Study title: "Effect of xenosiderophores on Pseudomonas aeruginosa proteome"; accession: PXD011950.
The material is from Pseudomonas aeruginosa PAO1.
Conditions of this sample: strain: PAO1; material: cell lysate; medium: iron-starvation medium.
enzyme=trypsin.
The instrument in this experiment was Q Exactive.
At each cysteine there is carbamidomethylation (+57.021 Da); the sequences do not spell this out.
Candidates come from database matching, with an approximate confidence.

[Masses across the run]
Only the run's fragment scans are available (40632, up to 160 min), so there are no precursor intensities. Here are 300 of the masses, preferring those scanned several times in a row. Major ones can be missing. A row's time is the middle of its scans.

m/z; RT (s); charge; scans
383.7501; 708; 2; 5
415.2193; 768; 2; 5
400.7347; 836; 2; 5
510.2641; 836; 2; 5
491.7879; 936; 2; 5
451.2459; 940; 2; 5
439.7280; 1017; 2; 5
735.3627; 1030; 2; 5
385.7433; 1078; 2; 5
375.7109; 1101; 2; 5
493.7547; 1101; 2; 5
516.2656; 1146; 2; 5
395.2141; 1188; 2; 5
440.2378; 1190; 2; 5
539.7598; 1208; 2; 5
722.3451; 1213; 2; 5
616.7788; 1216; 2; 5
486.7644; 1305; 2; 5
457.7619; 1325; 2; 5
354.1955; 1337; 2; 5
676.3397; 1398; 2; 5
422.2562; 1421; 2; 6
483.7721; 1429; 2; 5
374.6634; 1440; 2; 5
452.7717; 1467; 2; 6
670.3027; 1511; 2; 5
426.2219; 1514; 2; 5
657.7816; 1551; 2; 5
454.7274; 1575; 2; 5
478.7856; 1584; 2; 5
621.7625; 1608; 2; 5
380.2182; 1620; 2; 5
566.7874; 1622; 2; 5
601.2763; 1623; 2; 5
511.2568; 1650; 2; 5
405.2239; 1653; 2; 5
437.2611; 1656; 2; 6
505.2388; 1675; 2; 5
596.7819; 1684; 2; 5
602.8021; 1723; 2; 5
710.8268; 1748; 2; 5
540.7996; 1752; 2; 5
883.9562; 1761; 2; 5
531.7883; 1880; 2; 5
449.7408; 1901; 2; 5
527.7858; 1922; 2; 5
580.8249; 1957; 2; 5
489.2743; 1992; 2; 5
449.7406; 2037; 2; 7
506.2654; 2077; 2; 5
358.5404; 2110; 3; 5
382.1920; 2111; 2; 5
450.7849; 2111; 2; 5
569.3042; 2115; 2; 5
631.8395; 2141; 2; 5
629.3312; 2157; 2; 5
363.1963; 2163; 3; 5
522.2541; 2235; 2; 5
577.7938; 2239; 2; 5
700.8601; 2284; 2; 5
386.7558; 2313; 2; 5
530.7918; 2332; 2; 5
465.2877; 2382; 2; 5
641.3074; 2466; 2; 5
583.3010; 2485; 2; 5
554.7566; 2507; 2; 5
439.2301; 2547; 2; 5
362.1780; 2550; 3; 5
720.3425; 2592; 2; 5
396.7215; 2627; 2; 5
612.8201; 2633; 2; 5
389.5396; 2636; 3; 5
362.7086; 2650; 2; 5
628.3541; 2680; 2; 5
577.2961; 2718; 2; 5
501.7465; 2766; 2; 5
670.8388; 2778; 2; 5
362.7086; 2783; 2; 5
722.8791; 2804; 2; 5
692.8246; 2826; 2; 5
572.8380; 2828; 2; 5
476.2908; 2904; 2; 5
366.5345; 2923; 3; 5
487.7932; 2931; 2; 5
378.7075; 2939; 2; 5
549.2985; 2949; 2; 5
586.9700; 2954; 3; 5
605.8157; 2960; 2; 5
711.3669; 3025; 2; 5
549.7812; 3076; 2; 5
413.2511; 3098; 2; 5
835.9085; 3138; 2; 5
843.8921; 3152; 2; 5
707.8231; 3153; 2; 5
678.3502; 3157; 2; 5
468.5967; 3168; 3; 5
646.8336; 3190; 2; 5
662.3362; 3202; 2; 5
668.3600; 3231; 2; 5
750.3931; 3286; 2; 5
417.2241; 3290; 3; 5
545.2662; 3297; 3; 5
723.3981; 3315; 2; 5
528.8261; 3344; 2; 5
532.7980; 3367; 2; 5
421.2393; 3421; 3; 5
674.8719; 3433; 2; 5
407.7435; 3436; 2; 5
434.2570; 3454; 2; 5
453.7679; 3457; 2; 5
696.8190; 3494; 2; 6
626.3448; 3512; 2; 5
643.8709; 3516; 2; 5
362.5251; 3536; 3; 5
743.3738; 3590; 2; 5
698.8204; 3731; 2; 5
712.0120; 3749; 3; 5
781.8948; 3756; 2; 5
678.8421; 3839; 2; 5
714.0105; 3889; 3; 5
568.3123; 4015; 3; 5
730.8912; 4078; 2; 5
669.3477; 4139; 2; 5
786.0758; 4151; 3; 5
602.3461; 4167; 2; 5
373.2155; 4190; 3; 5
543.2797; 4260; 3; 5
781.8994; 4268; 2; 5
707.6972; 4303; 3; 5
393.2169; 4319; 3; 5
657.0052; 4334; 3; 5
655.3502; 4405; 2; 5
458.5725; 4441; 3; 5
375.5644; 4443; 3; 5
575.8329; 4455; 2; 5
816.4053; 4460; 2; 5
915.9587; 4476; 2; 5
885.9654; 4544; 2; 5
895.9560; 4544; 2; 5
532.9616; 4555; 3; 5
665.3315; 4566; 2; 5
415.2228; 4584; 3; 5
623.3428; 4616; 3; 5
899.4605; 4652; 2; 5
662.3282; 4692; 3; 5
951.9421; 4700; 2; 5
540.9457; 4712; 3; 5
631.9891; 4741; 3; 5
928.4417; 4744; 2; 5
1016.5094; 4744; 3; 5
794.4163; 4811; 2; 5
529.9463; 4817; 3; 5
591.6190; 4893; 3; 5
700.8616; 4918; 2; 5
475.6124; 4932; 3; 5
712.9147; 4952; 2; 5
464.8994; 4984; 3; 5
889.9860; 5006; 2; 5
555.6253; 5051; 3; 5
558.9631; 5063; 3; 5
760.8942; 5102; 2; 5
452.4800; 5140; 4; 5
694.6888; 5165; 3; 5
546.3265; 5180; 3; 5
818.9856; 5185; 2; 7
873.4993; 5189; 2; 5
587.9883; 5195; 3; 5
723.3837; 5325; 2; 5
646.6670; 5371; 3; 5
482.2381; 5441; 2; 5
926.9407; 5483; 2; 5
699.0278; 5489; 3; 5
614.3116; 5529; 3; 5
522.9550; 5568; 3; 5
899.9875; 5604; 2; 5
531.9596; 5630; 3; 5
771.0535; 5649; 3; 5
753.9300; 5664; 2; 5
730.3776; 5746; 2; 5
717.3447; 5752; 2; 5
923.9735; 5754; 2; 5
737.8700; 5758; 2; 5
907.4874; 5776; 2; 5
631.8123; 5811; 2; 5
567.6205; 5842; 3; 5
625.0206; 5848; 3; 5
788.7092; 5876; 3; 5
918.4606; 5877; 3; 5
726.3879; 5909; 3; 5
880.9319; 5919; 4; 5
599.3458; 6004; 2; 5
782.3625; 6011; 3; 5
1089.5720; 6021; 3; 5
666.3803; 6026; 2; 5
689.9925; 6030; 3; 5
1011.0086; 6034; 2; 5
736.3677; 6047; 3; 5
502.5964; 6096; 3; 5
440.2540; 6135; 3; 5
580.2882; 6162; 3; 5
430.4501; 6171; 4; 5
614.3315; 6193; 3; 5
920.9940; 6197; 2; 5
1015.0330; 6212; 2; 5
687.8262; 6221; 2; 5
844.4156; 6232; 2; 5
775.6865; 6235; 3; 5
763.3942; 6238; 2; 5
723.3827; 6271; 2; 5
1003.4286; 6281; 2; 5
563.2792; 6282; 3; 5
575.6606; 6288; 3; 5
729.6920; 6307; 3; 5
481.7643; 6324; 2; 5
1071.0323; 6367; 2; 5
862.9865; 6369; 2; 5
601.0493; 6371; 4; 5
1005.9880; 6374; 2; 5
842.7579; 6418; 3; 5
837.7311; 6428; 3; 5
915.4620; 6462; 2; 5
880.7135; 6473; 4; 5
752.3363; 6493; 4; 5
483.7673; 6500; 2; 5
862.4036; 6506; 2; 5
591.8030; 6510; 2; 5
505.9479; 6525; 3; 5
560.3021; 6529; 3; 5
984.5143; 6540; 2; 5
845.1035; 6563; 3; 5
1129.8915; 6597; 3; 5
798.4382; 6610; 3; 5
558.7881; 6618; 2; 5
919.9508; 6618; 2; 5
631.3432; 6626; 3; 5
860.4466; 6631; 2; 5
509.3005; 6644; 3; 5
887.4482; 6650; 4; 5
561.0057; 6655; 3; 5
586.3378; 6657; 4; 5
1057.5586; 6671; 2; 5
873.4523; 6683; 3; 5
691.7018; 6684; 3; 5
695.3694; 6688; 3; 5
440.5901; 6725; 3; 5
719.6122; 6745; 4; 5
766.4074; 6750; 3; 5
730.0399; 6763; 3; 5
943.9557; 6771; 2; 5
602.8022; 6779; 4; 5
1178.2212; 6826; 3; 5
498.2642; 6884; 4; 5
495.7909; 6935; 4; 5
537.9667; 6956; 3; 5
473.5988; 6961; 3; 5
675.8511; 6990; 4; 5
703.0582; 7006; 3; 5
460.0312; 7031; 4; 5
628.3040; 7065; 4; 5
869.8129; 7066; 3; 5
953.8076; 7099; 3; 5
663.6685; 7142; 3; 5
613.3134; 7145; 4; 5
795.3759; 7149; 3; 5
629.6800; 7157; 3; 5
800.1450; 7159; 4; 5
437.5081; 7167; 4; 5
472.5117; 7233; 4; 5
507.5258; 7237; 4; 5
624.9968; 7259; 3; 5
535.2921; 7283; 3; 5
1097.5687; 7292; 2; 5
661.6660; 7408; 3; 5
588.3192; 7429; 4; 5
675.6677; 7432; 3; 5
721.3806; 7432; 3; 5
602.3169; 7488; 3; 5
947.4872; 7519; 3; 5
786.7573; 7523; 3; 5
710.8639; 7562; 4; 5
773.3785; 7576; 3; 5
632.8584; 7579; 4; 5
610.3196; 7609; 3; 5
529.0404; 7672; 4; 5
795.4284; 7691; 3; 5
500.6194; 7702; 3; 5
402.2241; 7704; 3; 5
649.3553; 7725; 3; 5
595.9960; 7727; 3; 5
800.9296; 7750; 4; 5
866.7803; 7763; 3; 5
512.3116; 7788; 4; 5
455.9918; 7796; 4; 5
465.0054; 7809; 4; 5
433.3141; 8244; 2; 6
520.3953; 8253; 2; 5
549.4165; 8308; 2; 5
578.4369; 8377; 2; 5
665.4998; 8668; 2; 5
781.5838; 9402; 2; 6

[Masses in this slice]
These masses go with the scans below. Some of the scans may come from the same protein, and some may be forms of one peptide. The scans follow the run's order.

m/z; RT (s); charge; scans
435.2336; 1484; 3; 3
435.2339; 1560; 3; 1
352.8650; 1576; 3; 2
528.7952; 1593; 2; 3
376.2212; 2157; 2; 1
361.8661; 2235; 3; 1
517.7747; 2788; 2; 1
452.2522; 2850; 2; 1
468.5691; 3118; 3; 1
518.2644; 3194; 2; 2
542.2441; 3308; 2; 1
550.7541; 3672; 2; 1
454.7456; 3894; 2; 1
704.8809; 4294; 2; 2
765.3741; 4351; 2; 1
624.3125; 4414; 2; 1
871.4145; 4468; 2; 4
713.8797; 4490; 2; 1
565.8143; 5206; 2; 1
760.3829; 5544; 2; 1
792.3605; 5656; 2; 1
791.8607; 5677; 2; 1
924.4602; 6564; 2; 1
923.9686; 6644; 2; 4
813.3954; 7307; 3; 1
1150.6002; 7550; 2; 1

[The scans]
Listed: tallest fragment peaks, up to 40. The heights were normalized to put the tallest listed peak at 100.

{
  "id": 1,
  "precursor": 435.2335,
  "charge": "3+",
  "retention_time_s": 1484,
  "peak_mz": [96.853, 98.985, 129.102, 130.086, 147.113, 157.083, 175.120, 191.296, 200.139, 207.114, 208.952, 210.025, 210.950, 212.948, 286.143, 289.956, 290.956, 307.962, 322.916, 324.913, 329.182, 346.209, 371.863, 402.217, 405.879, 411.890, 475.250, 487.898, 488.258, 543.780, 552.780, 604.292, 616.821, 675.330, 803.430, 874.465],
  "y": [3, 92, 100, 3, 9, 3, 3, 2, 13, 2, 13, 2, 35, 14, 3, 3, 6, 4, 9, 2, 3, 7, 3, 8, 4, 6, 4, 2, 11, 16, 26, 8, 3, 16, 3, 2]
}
Fragment annotation: 129.102 (y1-H2O); 552.780 (y11++); 675.330 (y7); 543.780 (b11++); 200.139 (b2); 488.258 (y10++); 147.113 (y1); 604.292 (y6); 402.217 (y8++); 346.209 (y4); 475.250 (y5); 616.821 (y12++); 130.086 (y1-NH3); 803.430 (y8); 329.182 (b3); 874.465 (y9)
Interpretation: AKETAKAEEAGAK (confidence 0.99)

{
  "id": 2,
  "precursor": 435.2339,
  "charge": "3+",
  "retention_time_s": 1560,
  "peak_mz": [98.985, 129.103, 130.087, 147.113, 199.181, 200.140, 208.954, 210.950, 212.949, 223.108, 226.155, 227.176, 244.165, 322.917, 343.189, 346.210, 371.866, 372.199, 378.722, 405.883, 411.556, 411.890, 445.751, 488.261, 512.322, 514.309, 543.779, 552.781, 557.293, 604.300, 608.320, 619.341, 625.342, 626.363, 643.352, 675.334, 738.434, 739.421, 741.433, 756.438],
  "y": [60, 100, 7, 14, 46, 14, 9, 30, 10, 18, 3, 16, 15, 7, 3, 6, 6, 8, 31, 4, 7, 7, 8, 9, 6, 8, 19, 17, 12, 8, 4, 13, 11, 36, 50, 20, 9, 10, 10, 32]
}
Same precursor as scan 1. The peaks in common include that scan's b2, b11++, y1, y4, y6, y7, y10++ and y11++.
Fragment annotation: 129.103 (y1-H2O); 675.334 (y7); 543.779 (b11++); 552.781 (y11++); 147.113 (y1); 200.140 (b2); 488.261 (y10++); 604.300 (y6); 130.087 (y1-NH3); 411.556 (y12+++); 411.890 (y12+++ isotope); 346.210 (y4); 608.320 (y12-NH3++)
Interpretation: AKETAKAEEAGAK (confidence 0.99)
Apparently also in the isolation window: LLERNPK, charge 2, m/z 435.26; its peaks: 227.176 (b2); 244.165 (y2); 512.322 (b4); 514.309 (y4); 626.363 (b5); 643.352 (y5); 756.438 (y6)

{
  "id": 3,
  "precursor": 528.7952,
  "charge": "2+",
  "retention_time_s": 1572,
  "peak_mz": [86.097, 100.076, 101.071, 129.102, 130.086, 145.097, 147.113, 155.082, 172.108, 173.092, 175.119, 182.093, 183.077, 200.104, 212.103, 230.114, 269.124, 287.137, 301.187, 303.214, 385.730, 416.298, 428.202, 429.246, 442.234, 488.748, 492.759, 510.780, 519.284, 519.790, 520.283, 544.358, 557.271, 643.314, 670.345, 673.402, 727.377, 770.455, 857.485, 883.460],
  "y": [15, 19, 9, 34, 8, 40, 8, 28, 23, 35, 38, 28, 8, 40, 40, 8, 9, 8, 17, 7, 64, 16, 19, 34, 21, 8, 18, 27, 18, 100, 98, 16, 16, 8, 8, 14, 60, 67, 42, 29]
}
Fragment annotation: 519.790 (precursor-H2O++); 520.283 (precursor-NH3++); 770.455 (y6); 385.730 (y6++); 857.485 (y7); 200.104 (b2); 175.119 (y1); 429.246 (y7++); 182.093 (b2-H2O); 172.108 (a2); 544.358 (y4); 416.298 (y3); 86.097 (Imm-L/I); 673.402 (y5); 101.071 (a1); 269.124 (b3-H2O); 183.077 (b2-NH3); 287.137 (b3); 303.214 (y2)
Interpretation: QASPEQIKR (confidence 0.99)
Apparently also in the isolation window: ATGVGLHSGEK, charge 2, m/z 528.28; its peaks: 147.113 (y1); 173.092 (b2); 230.114 (b3); 557.271 (y5); 727.377 (y7); 883.460 (y9)

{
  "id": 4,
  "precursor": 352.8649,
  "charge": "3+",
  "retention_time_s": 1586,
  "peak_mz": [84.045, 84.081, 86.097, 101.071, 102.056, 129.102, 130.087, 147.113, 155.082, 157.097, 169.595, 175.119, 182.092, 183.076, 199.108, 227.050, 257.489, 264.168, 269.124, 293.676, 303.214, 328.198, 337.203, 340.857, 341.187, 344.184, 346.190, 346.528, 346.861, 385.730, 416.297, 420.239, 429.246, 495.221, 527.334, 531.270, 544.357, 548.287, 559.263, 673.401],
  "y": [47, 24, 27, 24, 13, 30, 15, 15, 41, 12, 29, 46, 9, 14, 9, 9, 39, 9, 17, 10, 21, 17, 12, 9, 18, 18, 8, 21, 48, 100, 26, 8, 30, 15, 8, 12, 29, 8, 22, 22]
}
Same neutral mass as scan 3, in a different charge state and at about the same time. Shared peaks include that scan's y1, y2, y3, y4, y5, y6++ and y7++.
Fragment annotation: 385.730 (y6++); 346.861 (precursor-H2O+++); 84.045 (Imm-E-H2O); 175.119 (y1); 257.489 (y6+++); 429.246 (y7++); 544.357 (y4); 86.097 (Imm-L/I); 416.297 (y3); 101.071 (a1); 84.081 (Imm-K-NH3); 673.401 (y5); 303.214 (y2); 328.198 (y5-H2O++); 269.124 (b3-H2O); 495.221 (b5-H2O); 183.076 (b2-NH3); 102.056 (Imm-E); 337.203 (y5++); 182.092 (b2-H2O); 264.168 (y4-NH3++); 527.334 (y4-NH3); 420.239 (y7-H2O++)
Interpretation: QASPEQIKR (confidence 0.99)

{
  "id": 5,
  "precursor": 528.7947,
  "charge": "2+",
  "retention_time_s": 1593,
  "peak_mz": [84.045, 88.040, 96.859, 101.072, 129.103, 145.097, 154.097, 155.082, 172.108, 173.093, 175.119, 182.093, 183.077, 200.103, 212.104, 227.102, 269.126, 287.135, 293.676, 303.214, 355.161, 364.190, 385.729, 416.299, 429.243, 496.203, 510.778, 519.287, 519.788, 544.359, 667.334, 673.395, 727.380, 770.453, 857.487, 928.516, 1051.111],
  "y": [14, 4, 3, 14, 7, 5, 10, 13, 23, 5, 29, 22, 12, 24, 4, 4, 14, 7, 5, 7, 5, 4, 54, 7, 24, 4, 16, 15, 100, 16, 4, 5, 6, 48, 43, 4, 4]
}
The same precursor as scan 3 and at about the same time. The peaks in common include that scan's y2, y3, y4, y5, y6, y6++, y7 and y7++.
Fragment annotation: 519.788 (precursor-H2O++); 385.729 (y6++); 770.453 (y6); 857.487 (y7); 175.119 (y1); 200.103 (b2); 429.243 (y7++); 172.108 (a2); 182.093 (b2-H2O); 544.359 (y4); 84.045 (Imm-E-H2O); 269.126 (b3-H2O); 101.072 (a1); 183.077 (b2-NH3); 287.135 (b3); 303.214 (y2); 416.299 (y3); 673.395 (y5); 355.161 (internal PEQ); 496.203 (b5-NH3); 928.516 (y8); 227.102 (internal PE)
Interpretation: QASPEQIKR (confidence 0.99)

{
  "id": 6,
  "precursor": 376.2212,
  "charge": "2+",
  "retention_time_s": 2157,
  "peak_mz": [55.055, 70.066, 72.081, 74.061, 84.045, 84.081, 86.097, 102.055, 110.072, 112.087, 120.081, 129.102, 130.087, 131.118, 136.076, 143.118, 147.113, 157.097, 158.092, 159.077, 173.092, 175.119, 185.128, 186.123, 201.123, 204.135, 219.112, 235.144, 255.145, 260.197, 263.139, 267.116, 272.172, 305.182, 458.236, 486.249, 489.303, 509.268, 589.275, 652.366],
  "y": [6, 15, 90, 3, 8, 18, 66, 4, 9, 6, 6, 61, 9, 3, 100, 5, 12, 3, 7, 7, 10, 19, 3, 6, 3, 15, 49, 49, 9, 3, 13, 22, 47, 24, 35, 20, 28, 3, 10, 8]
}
Fragment annotation: 136.076 (Imm-Y); 72.081 (Imm-V); 86.097 (Imm-L/I); 129.102 (y1-H2O); 235.144 (a2); 489.303 (y5); 305.182 (y3); 84.081 (Imm-K-NH3); 204.135 (y2); 263.139 (b2); 147.113 (y1); 173.092 (internal AT); 130.087 (y1-NH3); 652.366 (y6); 159.077 (internal TG); 186.123 (y2-H2O); 74.061 (Imm-T); 185.128 (internal IA)
Interpretation: VYIATGK (confidence 0.80); alternatively something else (confidence 0.20)

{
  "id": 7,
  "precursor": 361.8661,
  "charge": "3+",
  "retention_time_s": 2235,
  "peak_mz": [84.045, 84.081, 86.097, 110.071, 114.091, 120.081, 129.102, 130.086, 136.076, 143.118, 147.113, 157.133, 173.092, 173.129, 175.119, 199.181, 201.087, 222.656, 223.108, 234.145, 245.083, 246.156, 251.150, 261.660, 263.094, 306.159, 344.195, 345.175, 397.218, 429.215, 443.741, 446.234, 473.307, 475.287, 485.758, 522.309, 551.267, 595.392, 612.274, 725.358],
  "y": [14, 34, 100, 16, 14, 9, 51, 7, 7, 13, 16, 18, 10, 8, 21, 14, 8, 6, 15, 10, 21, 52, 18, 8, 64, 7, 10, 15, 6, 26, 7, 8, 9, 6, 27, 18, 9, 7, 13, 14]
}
Fragment annotation: 86.097 (Imm-L/I); 129.102 (y1-H2O); 84.081 (Imm-K-NH3); 251.150 (b2); 147.113 (y1); 110.071 (Imm-H); 345.175 (y3-NH3); 84.045 (Imm-E-H2O); 344.195 (y3-H2O); 234.145 (y2); 173.092 (y3-NH3++); 130.086 (y1-NH3); 475.287 (y4)
Interpretation: HLEQTIQSK (confidence 0.75); alternatively LLNREPDAR (confidence 0.15)
Another sequence also explains some of the peaks.

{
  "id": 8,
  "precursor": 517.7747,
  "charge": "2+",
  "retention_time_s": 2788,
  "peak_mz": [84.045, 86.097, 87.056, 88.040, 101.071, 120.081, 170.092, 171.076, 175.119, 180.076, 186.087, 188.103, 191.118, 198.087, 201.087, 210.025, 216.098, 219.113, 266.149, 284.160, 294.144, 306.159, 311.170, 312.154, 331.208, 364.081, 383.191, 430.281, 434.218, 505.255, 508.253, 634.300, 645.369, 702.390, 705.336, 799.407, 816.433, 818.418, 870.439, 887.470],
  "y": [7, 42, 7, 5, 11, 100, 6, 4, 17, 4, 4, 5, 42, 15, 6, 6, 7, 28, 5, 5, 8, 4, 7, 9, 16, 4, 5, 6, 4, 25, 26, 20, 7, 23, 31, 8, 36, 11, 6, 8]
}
Fragment annotation: 120.081 (Imm-F); 191.118 (a2); 816.433 (y8); 219.113 (b2); 702.390 (y7); 175.119 (y1); 331.208 (y3); 101.071 (Imm-Q); 887.470 (y9); 799.407 (y8-NH3); 84.045 (Imm-Q-NH3); 87.056 (Imm-N); 645.369 (y6); 430.281 (y4); 870.439 (y9-NH3); 186.087 (internal AN)
Interpretation: FANGQSVGVR (confidence 0.99)
Apparently also in the isolation window: QSIAEAQMR, charge 2, m/z 517.26; its peaks: 216.098 (b2); 306.159 (y2); 434.218 (y3); 505.255 (y4); 634.300 (y5); 705.336 (y6); 818.418 (y7)

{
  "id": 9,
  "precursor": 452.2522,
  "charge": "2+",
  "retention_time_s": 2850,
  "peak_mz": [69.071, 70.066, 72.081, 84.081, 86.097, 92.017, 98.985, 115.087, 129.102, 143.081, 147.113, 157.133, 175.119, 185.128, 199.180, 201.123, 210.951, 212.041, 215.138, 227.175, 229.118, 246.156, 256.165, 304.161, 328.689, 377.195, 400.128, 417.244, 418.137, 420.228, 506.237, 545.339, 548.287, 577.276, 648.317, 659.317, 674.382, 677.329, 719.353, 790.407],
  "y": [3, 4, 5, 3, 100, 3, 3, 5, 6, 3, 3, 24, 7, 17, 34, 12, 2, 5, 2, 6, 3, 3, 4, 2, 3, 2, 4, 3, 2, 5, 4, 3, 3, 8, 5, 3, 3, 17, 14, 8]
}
Fragment annotation: 86.097 (Imm-L/I); 199.180 (a2); 677.329 (y5); 790.407 (y6); 129.102 (y1-H2O); 227.175 (b2); 420.228 (y3); 400.128 (internal EQC-H2O); 84.081 (Imm-K-NH3); 548.287 (y4); 659.317 (y5-H2O); 147.113 (y1); 418.137 (internal EQC)
Interpretation: IIEQCLK (confidence 0.99)

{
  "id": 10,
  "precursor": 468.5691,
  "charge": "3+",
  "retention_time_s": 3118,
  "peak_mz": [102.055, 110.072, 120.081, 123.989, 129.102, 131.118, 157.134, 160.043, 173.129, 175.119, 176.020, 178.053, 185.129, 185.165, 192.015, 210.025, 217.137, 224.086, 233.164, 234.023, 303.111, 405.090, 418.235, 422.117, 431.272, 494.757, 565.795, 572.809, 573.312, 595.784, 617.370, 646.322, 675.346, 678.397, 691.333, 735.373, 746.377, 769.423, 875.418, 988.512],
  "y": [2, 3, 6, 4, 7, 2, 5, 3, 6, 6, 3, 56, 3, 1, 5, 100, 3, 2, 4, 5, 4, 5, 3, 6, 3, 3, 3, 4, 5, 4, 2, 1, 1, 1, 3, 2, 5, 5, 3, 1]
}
Fragment annotation: 175.119 (y1); 746.377 (y7); 875.418 (y8); 431.272 (y4); 494.757 (y9++); 565.795 (y11++); 102.055 (Imm-E); 675.346 (y6); 988.512 (y9)
Interpretation: ICAALEAEDGKAR (confidence 0.90)

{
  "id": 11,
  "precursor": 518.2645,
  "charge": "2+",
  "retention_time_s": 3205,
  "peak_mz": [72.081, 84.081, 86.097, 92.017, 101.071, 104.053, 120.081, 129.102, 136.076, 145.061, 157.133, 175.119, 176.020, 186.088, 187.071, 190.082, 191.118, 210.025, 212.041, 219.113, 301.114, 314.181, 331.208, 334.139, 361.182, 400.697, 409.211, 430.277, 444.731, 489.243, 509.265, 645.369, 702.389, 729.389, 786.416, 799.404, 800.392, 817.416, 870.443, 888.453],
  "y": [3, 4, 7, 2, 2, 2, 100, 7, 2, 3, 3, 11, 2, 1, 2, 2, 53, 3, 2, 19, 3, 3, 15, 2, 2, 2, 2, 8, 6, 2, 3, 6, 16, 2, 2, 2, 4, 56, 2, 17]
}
Against scan 8, this peptide measures about 0.98 Da heavier. Shared peaks include scan 8's b2, y1, y3, y4, y6 and y7. Moved by the same mass: scan 8's y8 to 817.416, y9 to 888.453.
Fragment annotation: 120.081 (Imm-F); 817.416 (y8); 191.118 (a2); 219.113 (b2); 888.453 (y9); 702.389 (y7); 331.208 (y3); 175.119 (y1); 430.277 (y4); 645.369 (y6); 444.731 (y9++); 800.392 (y8-NH3); 314.181 (y3-NH3); 72.081 (Imm-V); 301.114 (internal N[+0.9840]GQ); 799.404 (y8-H2O); 409.211 (y8++); 187.071 (internal AN[+0.9840]); 334.139 (b3); 870.443 (y9-H2O); 400.697 (y8-NH3++); 101.071 (Imm-Q); 186.088 (internal GQ)
Interpretation: FAN[+0.9840]GQSVGVR (confidence 0.99)

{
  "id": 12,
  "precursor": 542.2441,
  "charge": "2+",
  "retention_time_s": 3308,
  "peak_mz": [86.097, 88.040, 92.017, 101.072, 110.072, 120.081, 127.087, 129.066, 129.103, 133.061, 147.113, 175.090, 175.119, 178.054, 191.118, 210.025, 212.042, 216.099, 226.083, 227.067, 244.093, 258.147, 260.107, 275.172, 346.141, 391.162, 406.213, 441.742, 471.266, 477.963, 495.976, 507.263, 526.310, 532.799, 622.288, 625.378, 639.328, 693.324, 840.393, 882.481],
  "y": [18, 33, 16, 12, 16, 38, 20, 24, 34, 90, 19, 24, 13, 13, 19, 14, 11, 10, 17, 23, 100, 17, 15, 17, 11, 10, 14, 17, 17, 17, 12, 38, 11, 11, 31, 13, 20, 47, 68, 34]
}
Fragment annotation: 244.093 (b2); 840.393 (y7); 693.324 (y6); 120.081 (Imm-F); 507.263 (y4); 129.103 (y1-H2O); 88.040 (a1); 622.288 (y5); 227.067 (b2-NH3); 147.113 (y1); 258.147 (y2-NH3); 226.083 (b2-H2O); 275.172 (y2); 406.213 (y3); 101.072 (Imm-Q); 216.099 (a2); 391.162 (b3)
Interpretation: DQFADTMQK (confidence 0.99)
Apparently also in the isolation window: AMGAEVHITR, charge 2, m/z 542.78; its peaks: 175.119 (y1); 260.107 (b3); 526.310 (y4); 625.378 (y5); 882.481 (y8)

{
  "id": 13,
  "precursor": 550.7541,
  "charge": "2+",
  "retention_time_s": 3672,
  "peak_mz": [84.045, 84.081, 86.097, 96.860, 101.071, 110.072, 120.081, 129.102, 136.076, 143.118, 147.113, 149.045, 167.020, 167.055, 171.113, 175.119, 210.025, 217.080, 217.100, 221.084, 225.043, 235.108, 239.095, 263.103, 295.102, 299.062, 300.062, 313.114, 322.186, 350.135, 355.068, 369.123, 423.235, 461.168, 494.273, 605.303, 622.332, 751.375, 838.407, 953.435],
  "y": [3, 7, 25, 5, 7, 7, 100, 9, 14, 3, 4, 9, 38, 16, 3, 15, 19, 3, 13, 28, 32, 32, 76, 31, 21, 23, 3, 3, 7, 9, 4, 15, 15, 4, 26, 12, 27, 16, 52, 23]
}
Fragment annotation: 120.081 (Imm-F); 838.407 (y7); 235.108 (a2); 263.103 (b2); 622.332 (y5); 494.273 (y4); 953.435 (y8); 751.375 (y6); 423.235 (y3); 175.119 (y1); 605.303 (y5-NH3); 350.135 (b3); 322.186 (y2); 101.071 (Imm-Q); 461.168 (b4-H2O); 84.045 (Imm-E-H2O)
Interpretation: FDSEQATFR (confidence 0.99)

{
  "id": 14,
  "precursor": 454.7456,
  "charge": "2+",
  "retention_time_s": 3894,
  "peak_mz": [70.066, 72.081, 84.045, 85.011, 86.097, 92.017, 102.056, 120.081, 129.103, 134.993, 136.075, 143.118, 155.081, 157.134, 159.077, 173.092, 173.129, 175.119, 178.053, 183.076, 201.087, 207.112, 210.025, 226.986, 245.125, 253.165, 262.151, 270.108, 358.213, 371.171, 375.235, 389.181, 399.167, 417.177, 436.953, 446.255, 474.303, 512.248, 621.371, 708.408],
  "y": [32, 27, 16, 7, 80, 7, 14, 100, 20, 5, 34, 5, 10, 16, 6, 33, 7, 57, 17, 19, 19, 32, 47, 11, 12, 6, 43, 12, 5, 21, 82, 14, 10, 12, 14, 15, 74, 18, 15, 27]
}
Fragment annotation: 120.081 (Imm-F); 375.235 (y3); 86.097 (Imm-L/I); 474.303 (y4); 175.119 (y1); 262.151 (y2); 173.092 (a2); 72.081 (Imm-V); 708.408 (y6); 201.087 (b2); 183.076 (b2-H2O); 84.045 (Imm-E-H2O); 621.371 (y5); 102.056 (a1); 270.108 (b3-H2O); 245.125 (y2-NH3); 417.177 (b4-H2O); 159.077 (internal AS)
Interpretation: EASFVISR (confidence 0.99)

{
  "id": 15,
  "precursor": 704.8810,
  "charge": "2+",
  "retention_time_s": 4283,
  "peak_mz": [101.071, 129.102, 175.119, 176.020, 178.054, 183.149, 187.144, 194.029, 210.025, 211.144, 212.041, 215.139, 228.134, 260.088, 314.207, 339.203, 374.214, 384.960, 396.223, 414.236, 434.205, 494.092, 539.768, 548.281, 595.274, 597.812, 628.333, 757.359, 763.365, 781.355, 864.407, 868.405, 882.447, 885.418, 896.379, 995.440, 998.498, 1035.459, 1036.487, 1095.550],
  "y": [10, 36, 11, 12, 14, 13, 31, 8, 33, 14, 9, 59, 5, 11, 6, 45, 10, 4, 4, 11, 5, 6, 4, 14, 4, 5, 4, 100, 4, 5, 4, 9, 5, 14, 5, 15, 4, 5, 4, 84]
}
Fragment annotation: 757.359 (y7); 1095.550 (y10); 215.139 (b2); 339.203 (internal PLQ); 187.144 (a2); 885.418 (y8); 548.281 (y10++); 211.144 (internal PL); 183.149 (internal PL-CO); 175.119 (y1); 101.071 (Imm-Q); 374.214 (y3); 314.207 (b3); 434.205 (y8-H2O++); 597.812 (y11++); 539.768 (y10-NH3++); 998.498 (y9); 396.223 (internal LQPG)
Interpretation: TLVPLQPGNDAQR (confidence 0.99)

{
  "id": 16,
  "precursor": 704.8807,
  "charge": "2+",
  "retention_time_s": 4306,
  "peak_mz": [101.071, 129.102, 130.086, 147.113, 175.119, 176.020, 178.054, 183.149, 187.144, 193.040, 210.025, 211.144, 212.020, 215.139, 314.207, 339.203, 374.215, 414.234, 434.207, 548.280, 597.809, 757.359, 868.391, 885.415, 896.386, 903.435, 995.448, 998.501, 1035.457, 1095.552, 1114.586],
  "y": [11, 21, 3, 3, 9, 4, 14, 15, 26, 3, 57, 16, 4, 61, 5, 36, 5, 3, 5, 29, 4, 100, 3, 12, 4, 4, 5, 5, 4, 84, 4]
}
Same precursor as scan 15 and at about the same time. Recurring here: scan 15's y1, y3, y7, y8, y9, y10, y10++ and y11++.
Fragment annotation: 757.359 (y7); 1095.552 (y10); 215.139 (b2); 339.203 (internal PLQ); 548.280 (y10++); 187.144 (a2); 211.144 (internal PL); 183.149 (internal PL-CO); 885.415 (y8); 101.071 (Imm-Q); 175.119 (y1); 434.207 (y8-H2O++); 998.501 (y9); 314.207 (b3); 374.215 (y3); 597.809 (y11++); 868.391 (y8-NH3)
Interpretation: TLVPLQPGNDAQR (confidence 0.99)

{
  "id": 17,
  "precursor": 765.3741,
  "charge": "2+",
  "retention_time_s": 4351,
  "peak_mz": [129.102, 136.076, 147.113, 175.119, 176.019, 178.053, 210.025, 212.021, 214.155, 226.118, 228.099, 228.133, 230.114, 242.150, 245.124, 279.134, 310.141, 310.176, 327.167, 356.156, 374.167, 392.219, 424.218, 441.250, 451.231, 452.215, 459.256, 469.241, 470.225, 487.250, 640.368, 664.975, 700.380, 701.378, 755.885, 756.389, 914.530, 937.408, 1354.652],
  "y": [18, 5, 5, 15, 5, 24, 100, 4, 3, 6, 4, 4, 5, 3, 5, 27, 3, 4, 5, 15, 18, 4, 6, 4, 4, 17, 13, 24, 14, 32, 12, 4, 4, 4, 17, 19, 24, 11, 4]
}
Fragment annotation: -
Interpretation: unidentified

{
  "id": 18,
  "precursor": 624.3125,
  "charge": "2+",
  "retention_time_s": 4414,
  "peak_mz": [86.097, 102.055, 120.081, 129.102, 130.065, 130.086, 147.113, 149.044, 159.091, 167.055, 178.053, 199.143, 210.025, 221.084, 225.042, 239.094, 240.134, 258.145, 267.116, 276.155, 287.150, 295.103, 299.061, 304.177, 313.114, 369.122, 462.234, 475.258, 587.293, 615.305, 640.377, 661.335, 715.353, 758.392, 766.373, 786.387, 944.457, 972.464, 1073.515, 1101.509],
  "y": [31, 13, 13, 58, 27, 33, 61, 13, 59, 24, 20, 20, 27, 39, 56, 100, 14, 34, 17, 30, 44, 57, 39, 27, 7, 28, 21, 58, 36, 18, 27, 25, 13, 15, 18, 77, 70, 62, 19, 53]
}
Fragment annotation: 786.387 (b8); 944.457 (y9); 972.464 (b9); 147.113 (y1); 159.091 (Imm-W); 129.102 (y1-H2O); 1101.509 (b10); 287.150 (b2-NH3); 587.293 (b5); 258.145 (y2-H2O); 130.086 (y1-NH3); 276.155 (y2); 304.177 (b2); 661.335 (y6); 462.234 (y3); 1073.515 (a10); 615.305 (precursor-H2O++); 758.392 (a8); 102.055 (Imm-E); 715.353 (b7); 120.081 (Imm-F)
Interpretation: FRPADAGAWEK (confidence 0.99)

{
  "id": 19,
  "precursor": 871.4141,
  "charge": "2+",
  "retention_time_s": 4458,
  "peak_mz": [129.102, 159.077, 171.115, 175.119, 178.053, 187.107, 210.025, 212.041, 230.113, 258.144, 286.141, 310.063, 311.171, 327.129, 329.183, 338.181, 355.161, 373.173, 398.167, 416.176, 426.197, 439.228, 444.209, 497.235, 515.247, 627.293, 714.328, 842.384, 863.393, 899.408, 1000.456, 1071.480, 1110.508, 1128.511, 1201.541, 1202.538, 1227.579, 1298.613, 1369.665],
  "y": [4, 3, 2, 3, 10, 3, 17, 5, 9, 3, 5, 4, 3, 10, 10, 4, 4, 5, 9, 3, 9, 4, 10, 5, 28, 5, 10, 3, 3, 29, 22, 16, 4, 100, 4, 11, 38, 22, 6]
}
Fragment annotation: 1128.511 (y11); 1227.579 (y12); 899.408 (y8); 515.247 (b6); 1000.456 (y9); 1298.613 (y13); 1071.480 (y10); 714.328 (y6); 444.209 (b5); 329.183 (internal VSAA); 426.197 (b5-H2O); 230.113 (internal SAA); 1369.665 (y14); 497.235 (b6-H2O); 286.141 (b3); 627.293 (y5); 373.173 (b4); 439.228 (y3); 355.161 (b4-H2O); 338.181 (y2); 1110.508 (y11-H2O); 175.119 (y1); 159.077 (a2); 842.384 (y7); 187.107 (internal VS); 258.144 (a3); 171.115 (internal AV)
Interpretation: ADVSAAVGATGQSGMTYR (confidence 0.99)

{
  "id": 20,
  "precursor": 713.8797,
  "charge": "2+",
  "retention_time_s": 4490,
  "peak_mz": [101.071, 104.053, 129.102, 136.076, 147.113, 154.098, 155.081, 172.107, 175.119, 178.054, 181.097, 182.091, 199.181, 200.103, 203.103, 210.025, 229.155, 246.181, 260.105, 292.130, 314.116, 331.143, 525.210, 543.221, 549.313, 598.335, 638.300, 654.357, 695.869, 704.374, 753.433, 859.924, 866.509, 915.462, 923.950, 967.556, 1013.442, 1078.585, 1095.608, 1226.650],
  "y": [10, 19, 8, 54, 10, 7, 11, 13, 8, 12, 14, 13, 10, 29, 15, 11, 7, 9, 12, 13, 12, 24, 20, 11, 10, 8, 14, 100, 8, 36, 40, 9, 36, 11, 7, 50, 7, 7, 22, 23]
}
Fragment annotation: 654.357 (y6); 967.556 (y9); 704.374 (precursor-H2O++); 866.509 (y8); 200.103 (b2); 331.143 (b3); 1226.650 (y11); 1095.608 (y10); 104.053 (Imm-M); 203.103 (y2); 182.091 (b2-H2O); 172.107 (a2); 260.105 (internal MQ); 314.116 (b3-NH3); 543.221 (b5-NH3); 101.071 (a1); 549.313 (internal PRPTP); 1078.585 (y10-NH3)
Interpretation: QAMQTLVPRPTPS via the M+1 peak (confidence 0.99)

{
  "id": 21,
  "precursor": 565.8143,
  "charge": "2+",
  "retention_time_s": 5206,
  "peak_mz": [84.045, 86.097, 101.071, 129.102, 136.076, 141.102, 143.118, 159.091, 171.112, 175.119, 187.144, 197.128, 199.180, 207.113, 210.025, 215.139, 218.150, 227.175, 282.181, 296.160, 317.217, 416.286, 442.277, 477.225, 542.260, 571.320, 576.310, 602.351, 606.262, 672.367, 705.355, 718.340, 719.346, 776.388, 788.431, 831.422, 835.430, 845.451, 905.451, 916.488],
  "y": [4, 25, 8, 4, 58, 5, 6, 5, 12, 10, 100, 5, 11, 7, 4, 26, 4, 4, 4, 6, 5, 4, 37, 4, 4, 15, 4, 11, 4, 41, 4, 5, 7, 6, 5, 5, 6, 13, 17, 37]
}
Fragment annotation: 187.144 (a2); 916.488 (y9); 215.139 (b2); 86.097 (Imm-L/I); 845.451 (y8); 171.112 (internal VA); 602.351 (y6); 143.118 (internal VA-CO); 317.217 (y3); 788.431 (y7); 159.091 (Imm-W); 197.128 (b2-H2O); 416.286 (y4); 129.102 (y1-H2O); 218.150 (y2); 84.045 (Imm-E-H2O)
Interpretation: TIAGWGEVVAK (confidence 0.99)

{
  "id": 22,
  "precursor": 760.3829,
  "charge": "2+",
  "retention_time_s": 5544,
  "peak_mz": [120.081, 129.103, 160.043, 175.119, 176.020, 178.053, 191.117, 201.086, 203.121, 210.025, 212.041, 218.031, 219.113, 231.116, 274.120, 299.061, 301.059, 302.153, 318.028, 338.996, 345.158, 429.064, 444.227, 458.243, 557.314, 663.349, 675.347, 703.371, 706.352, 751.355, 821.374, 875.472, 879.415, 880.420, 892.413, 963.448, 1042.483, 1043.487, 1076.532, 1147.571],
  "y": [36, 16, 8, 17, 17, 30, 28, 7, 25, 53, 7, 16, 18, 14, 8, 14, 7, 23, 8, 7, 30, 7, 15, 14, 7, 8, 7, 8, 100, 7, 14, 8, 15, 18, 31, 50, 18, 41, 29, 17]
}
Fragment annotation: 706.352 (y6); 963.448 (y9); 120.081 (Imm-F); 892.413 (y8); 345.158 (internal MAAA); 1076.532 (y10); 191.117 (internal FA-CO); 203.121 (a2); 302.153 (b3); 219.113 (internal FA); 1147.571 (y11); 175.119 (y1); 444.227 (b5); 231.116 (b2); 821.374 (y7); 274.120 (internal MAA); 201.086 (internal AE); 557.314 (b6)
Interpretation: VMAAALAADPSFAER (confidence 0.99)

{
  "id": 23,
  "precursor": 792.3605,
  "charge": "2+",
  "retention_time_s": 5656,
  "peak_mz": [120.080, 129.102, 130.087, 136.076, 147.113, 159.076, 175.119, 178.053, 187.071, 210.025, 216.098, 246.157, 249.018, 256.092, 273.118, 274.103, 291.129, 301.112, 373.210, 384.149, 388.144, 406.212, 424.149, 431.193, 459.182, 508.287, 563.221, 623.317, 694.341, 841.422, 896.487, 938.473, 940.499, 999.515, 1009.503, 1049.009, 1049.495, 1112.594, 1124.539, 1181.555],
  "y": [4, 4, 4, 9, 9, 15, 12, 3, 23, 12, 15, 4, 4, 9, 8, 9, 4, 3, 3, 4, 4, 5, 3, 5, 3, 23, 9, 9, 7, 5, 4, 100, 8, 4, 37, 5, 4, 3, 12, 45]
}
Fragment annotation: 938.473 (y8); 1181.555 (y11); 1009.503 (y9); 187.071 (b2); 508.287 (y4); 159.076 (a2); 216.098 (internal SQ); 1124.539 (y10); 175.119 (y1); 256.092 (b3-H2O); 623.317 (y5); 136.076 (Imm-Y); 274.103 (b3); 273.118 (internal SQG); 694.341 (y6); 841.422 (y7); 431.193 (internal DAPF); 120.080 (Imm-F); 388.144 (internal SQGD); 246.157 (y2); 384.149 (b4-H2O); 459.182 (b5); 301.112 (internal QGD)
Interpretation: DASQGDAPFADYVAR via the M+1 peak (confidence 0.99)

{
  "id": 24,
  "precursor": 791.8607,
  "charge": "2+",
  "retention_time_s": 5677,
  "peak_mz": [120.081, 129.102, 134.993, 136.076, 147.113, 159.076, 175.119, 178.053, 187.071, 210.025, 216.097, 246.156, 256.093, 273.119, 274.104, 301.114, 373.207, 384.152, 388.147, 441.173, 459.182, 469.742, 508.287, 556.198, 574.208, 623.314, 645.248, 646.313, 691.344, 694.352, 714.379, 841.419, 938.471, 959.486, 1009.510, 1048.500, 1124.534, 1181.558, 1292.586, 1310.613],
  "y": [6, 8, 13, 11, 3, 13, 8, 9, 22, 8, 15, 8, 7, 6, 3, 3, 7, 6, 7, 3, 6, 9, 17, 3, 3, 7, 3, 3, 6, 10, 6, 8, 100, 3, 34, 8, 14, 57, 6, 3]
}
Fragment annotation: 938.471 (y8); 1181.558 (y11); 1009.510 (y9); 187.071 (b2); 508.287 (y4); 216.097 (internal SQ); 1124.534 (y10); 159.076 (a2); 136.076 (Imm-Y); 694.352 (y6); 469.742 (y8++); 841.419 (y7); 175.119 (y1); 246.156 (y2); 256.093 (b3-H2O); 388.147 (internal SQGD); 623.314 (y5); 273.119 (internal SQG); 459.182 (b5); 384.152 (b4-H2O); 120.081 (Imm-F); 1292.586 (y12-NH3); 556.198 (b6-H2O); 574.208 (b6); 441.173 (b5-H2O); 301.114 (internal QGD); 274.104 (b3); 646.313 (y12-H2O++); 645.248 (b7)
Interpretation: DASQGDAPFADYVAR (confidence 0.99)

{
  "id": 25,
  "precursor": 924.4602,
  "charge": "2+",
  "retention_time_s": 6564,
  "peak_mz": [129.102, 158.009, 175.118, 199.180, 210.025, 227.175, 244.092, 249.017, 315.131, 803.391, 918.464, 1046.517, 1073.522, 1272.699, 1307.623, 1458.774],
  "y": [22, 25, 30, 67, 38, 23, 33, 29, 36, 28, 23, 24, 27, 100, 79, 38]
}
Fragment annotation: 1272.699 (b11); 1307.623 (y12); 199.180 (a2); 1458.774 (b13); 315.131 (internal DQA); 244.092 (internal DQ); 1073.522 (y10); 1046.517 (b9); 227.175 (b2)
Interpretation: LLDQAAYDRLLN[+0.9840]ANADA (confidence 0.55); alternatively LLDQAAYDRLLNAN[+0.9840]ADA (confidence 0.30); alternatively something else (confidence 0.15)
Same sequence; the site is what is uncertain.

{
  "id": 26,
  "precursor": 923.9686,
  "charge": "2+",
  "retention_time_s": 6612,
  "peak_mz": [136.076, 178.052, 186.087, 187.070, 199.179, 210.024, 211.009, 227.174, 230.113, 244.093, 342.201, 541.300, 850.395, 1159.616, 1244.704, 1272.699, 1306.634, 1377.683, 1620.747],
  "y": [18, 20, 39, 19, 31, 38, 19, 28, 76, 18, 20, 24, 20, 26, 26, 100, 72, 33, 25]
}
Fragment annotation: 1272.699 (b11); 1306.634 (y12); 186.087 (internal NA); 1377.683 (y13); 199.179 (a2); 227.174 (b2); 1159.616 (b10); 1244.704 (a11); 1620.747 (y15); 541.300 (b5); 342.201 (b3); 187.070 (y2-H2O); 136.076 (Imm-Y); 244.093 (internal DQ)
Interpretation: LLDQAAYDRLLNANADA (confidence 0.90)

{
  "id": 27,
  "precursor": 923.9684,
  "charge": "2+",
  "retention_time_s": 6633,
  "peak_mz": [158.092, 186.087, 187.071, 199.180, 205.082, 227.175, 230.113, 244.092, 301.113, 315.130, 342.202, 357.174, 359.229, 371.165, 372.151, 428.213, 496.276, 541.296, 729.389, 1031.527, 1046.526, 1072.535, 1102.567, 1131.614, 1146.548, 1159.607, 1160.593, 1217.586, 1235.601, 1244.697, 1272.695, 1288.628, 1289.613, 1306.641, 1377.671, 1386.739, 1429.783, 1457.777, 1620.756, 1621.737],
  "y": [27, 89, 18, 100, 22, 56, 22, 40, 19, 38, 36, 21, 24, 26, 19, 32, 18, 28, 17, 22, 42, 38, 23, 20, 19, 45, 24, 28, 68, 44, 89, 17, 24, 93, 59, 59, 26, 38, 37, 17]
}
The same precursor as scan 26 and at about the same time. Shared peaks include scan 26's b2, b3, b5, b10, b11, y12, y13 and y15.
Fragment annotation: 199.180 (a2); 1306.641 (y12); 1272.695 (b11); 186.087 (internal NA); 1235.601 (y11); 1386.739 (b12); 1377.671 (y13); 227.175 (b2); 1159.607 (b10); 1244.697 (a11); 1046.526 (b9); 244.092 (internal DQ); 315.130 (internal DQA); 1072.535 (y10); 1457.777 (b13); 1620.756 (y15); 342.202 (b3); 428.213 (internal LDQA); 541.296 (b5); 1217.586 (y11-H2O); 158.092 (internal NA-CO); 1429.783 (a13); 371.165 (internal NANA); 1289.613 (y12-NH3); 205.082 (y2); 357.174 (internal LDQ); 1131.614 (a10); 301.113 (internal NAD); 372.151 (y4-H2O); 187.071 (y2-H2O); 1288.628 (y12-H2O); 729.389 (b13++)
Interpretation: LLDQAAYDRLLNANADA (confidence 0.99)

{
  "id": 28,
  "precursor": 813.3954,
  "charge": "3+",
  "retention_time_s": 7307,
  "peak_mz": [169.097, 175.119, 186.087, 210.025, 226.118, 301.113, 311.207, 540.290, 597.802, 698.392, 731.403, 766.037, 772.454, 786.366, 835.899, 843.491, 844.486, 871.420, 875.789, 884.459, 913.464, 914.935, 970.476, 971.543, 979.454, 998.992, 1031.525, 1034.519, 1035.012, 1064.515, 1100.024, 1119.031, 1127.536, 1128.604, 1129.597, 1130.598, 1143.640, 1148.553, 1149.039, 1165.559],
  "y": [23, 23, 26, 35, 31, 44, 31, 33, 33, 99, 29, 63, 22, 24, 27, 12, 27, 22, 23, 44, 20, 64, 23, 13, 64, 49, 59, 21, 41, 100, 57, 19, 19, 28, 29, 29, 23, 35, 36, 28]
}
Fragment annotation: 1064.515 (y19++); 979.454 (y17++); 914.935 (y16++); 766.037 (y21+++); 1100.024 (y20++); 1148.553 (y21++); 597.802 (y10++); 540.290 (y9++); 226.118 (internal PAG); 835.899 (y14++); 786.366 (y13++); 175.119 (y1); 871.420 (y15++)
Interpretation: AAPAGLESAVFDDDGRLWFTGSR (confidence 0.99)

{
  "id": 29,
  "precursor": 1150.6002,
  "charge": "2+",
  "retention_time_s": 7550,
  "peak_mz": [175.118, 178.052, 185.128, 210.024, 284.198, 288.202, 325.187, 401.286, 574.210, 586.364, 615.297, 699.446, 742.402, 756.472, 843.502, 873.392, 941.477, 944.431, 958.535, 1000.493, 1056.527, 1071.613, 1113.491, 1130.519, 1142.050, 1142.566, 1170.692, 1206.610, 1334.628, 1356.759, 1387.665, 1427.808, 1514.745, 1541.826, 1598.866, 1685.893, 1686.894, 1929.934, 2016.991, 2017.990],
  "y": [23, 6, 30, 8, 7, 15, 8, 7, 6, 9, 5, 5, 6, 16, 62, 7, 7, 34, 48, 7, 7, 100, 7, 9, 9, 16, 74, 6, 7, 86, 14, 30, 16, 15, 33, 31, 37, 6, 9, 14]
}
Fragment annotation: 1071.613 (y10); 1356.759 (y12); 1170.692 (y11); 843.502 (y8); 958.535 (y9); 1686.894 (y16 isotope); 944.431 (b10); 1598.866 (y15); 1685.893 (y16); 1427.808 (y13); 185.128 (b2); 175.118 (y1); 756.472 (y7); 288.202 (y2); 1541.826 (y14); 2017.990 (y19 isotope); 2016.991 (y19); 586.364 (y5); 1130.519 (b11); 873.392 (b9); 1113.491 (b11-NH3); 401.286 (y3); 1000.493 (y19-NH3++); 284.198 (b3); 699.446 (y6); 615.297 (b6)
Interpretation: AIVSDESGNAWVLDSGLNAILR (confidence 0.99)

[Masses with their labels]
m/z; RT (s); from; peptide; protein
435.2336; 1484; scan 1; AKETAKAEEAGAK; Toluene tolerance protein (Q9HVW4)
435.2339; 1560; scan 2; AKETAKAEEAGAK; Toluene tolerance protein (Q9HVW4)
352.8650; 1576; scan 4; QASPEQIKR; Toluene tolerance protein (Q9HVW4)
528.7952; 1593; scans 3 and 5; QASPEQIKR; Toluene tolerance protein (Q9HVW4)
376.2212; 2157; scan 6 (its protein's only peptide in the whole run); VYIATGK (uncertain); ribC, if the peptide is right (rests on one peptide)
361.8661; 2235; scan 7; HLEQTIQSK (uncertain); fumC2, if the peptide is right
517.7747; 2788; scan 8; FANGQSVGVR; pagL
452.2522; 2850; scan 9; IIEQCLK; nuoC
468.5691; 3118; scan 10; ICAALEAEDGKAR; hemF
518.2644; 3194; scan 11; FAN[+0.9840]GQSVGVR; pagL
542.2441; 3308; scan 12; DQFADTMQK; Toluene tolerance protein (Q9HVW4)
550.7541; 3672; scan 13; FDSEQATFR; Virginiamycin B lyase (Q9I650)
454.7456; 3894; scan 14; EASFVISR; eagT6
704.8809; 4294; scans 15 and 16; TLVPLQPGNDAQR; ppkA
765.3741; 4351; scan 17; no label; -
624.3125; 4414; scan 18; FRPADAGAWEK; gcvH1
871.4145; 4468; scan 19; ADVSAAVGATGQSGMTYR; pagL
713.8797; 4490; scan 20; QAMQTLVPRPTPS via the M+1 peak; eagT6
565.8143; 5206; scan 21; TIAGWGEVVAK; Toluene tolerance protein (Q9HVW4)
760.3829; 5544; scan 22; VMAAALAADPSFAER; ppkA
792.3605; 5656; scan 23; DASQGDAPFADYVAR via the M+1 peak; eagT6
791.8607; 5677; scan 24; DASQGDAPFADYVAR; eagT6
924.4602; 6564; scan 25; LLDQAAYDRLLN[+0.9840]ANADA (site uncertain); gcvH1
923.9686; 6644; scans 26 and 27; LLDQAAYDRLLNANADA; gcvH1
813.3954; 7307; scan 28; AAPAGLESAVFDDDGRLWFTGSR; Virginiamycin B lyase (Q9I650)
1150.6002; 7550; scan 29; AIVSDESGNAWVLDSGLNAILR; Virginiamycin B lyase (Q9I650)

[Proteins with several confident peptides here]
- Scans 1, 2, 3, 4, 5, 12 and 21: 4 peptides of Toluene tolerance protein (PA4453, Q9HVW4). These scans cover residues 84-92, 176-184 and 192-215 of its 215 residues.
- Scans 8, 11 and 19: 2 peptides of Lipid A deacylase PagL (pagL, Q9HVD1). These scans cover residues 24-41 and 137-146 of its 173 residues.
- Scans 13, 28 and 29: 3 peptides of Virginiamycin B lyase (PA0468, Q9I650). These scans cover residues 80-101, 118-140 and 272-280 of its 316 residues.
- Scans 14, 20, 23 and 24: 3 peptides of Effector EagT6 (eagT6, Q9I738). These scans cover residues 35-57 and 132-144 of its 144 residues.
- Scans 15, 16 and 22: 2 peptides of non-specific serine/threonine protein kinase (ppkA, Q9I758). These scans cover residues 38-52 and 676-688 of its 1032 residues.
- Scans 18, 25, 26 and 27: 2 peptides of Glycine cleavage system H protein 1 (gcvH1, Q9I136). These scans cover residues 100-127 of its 127 residues.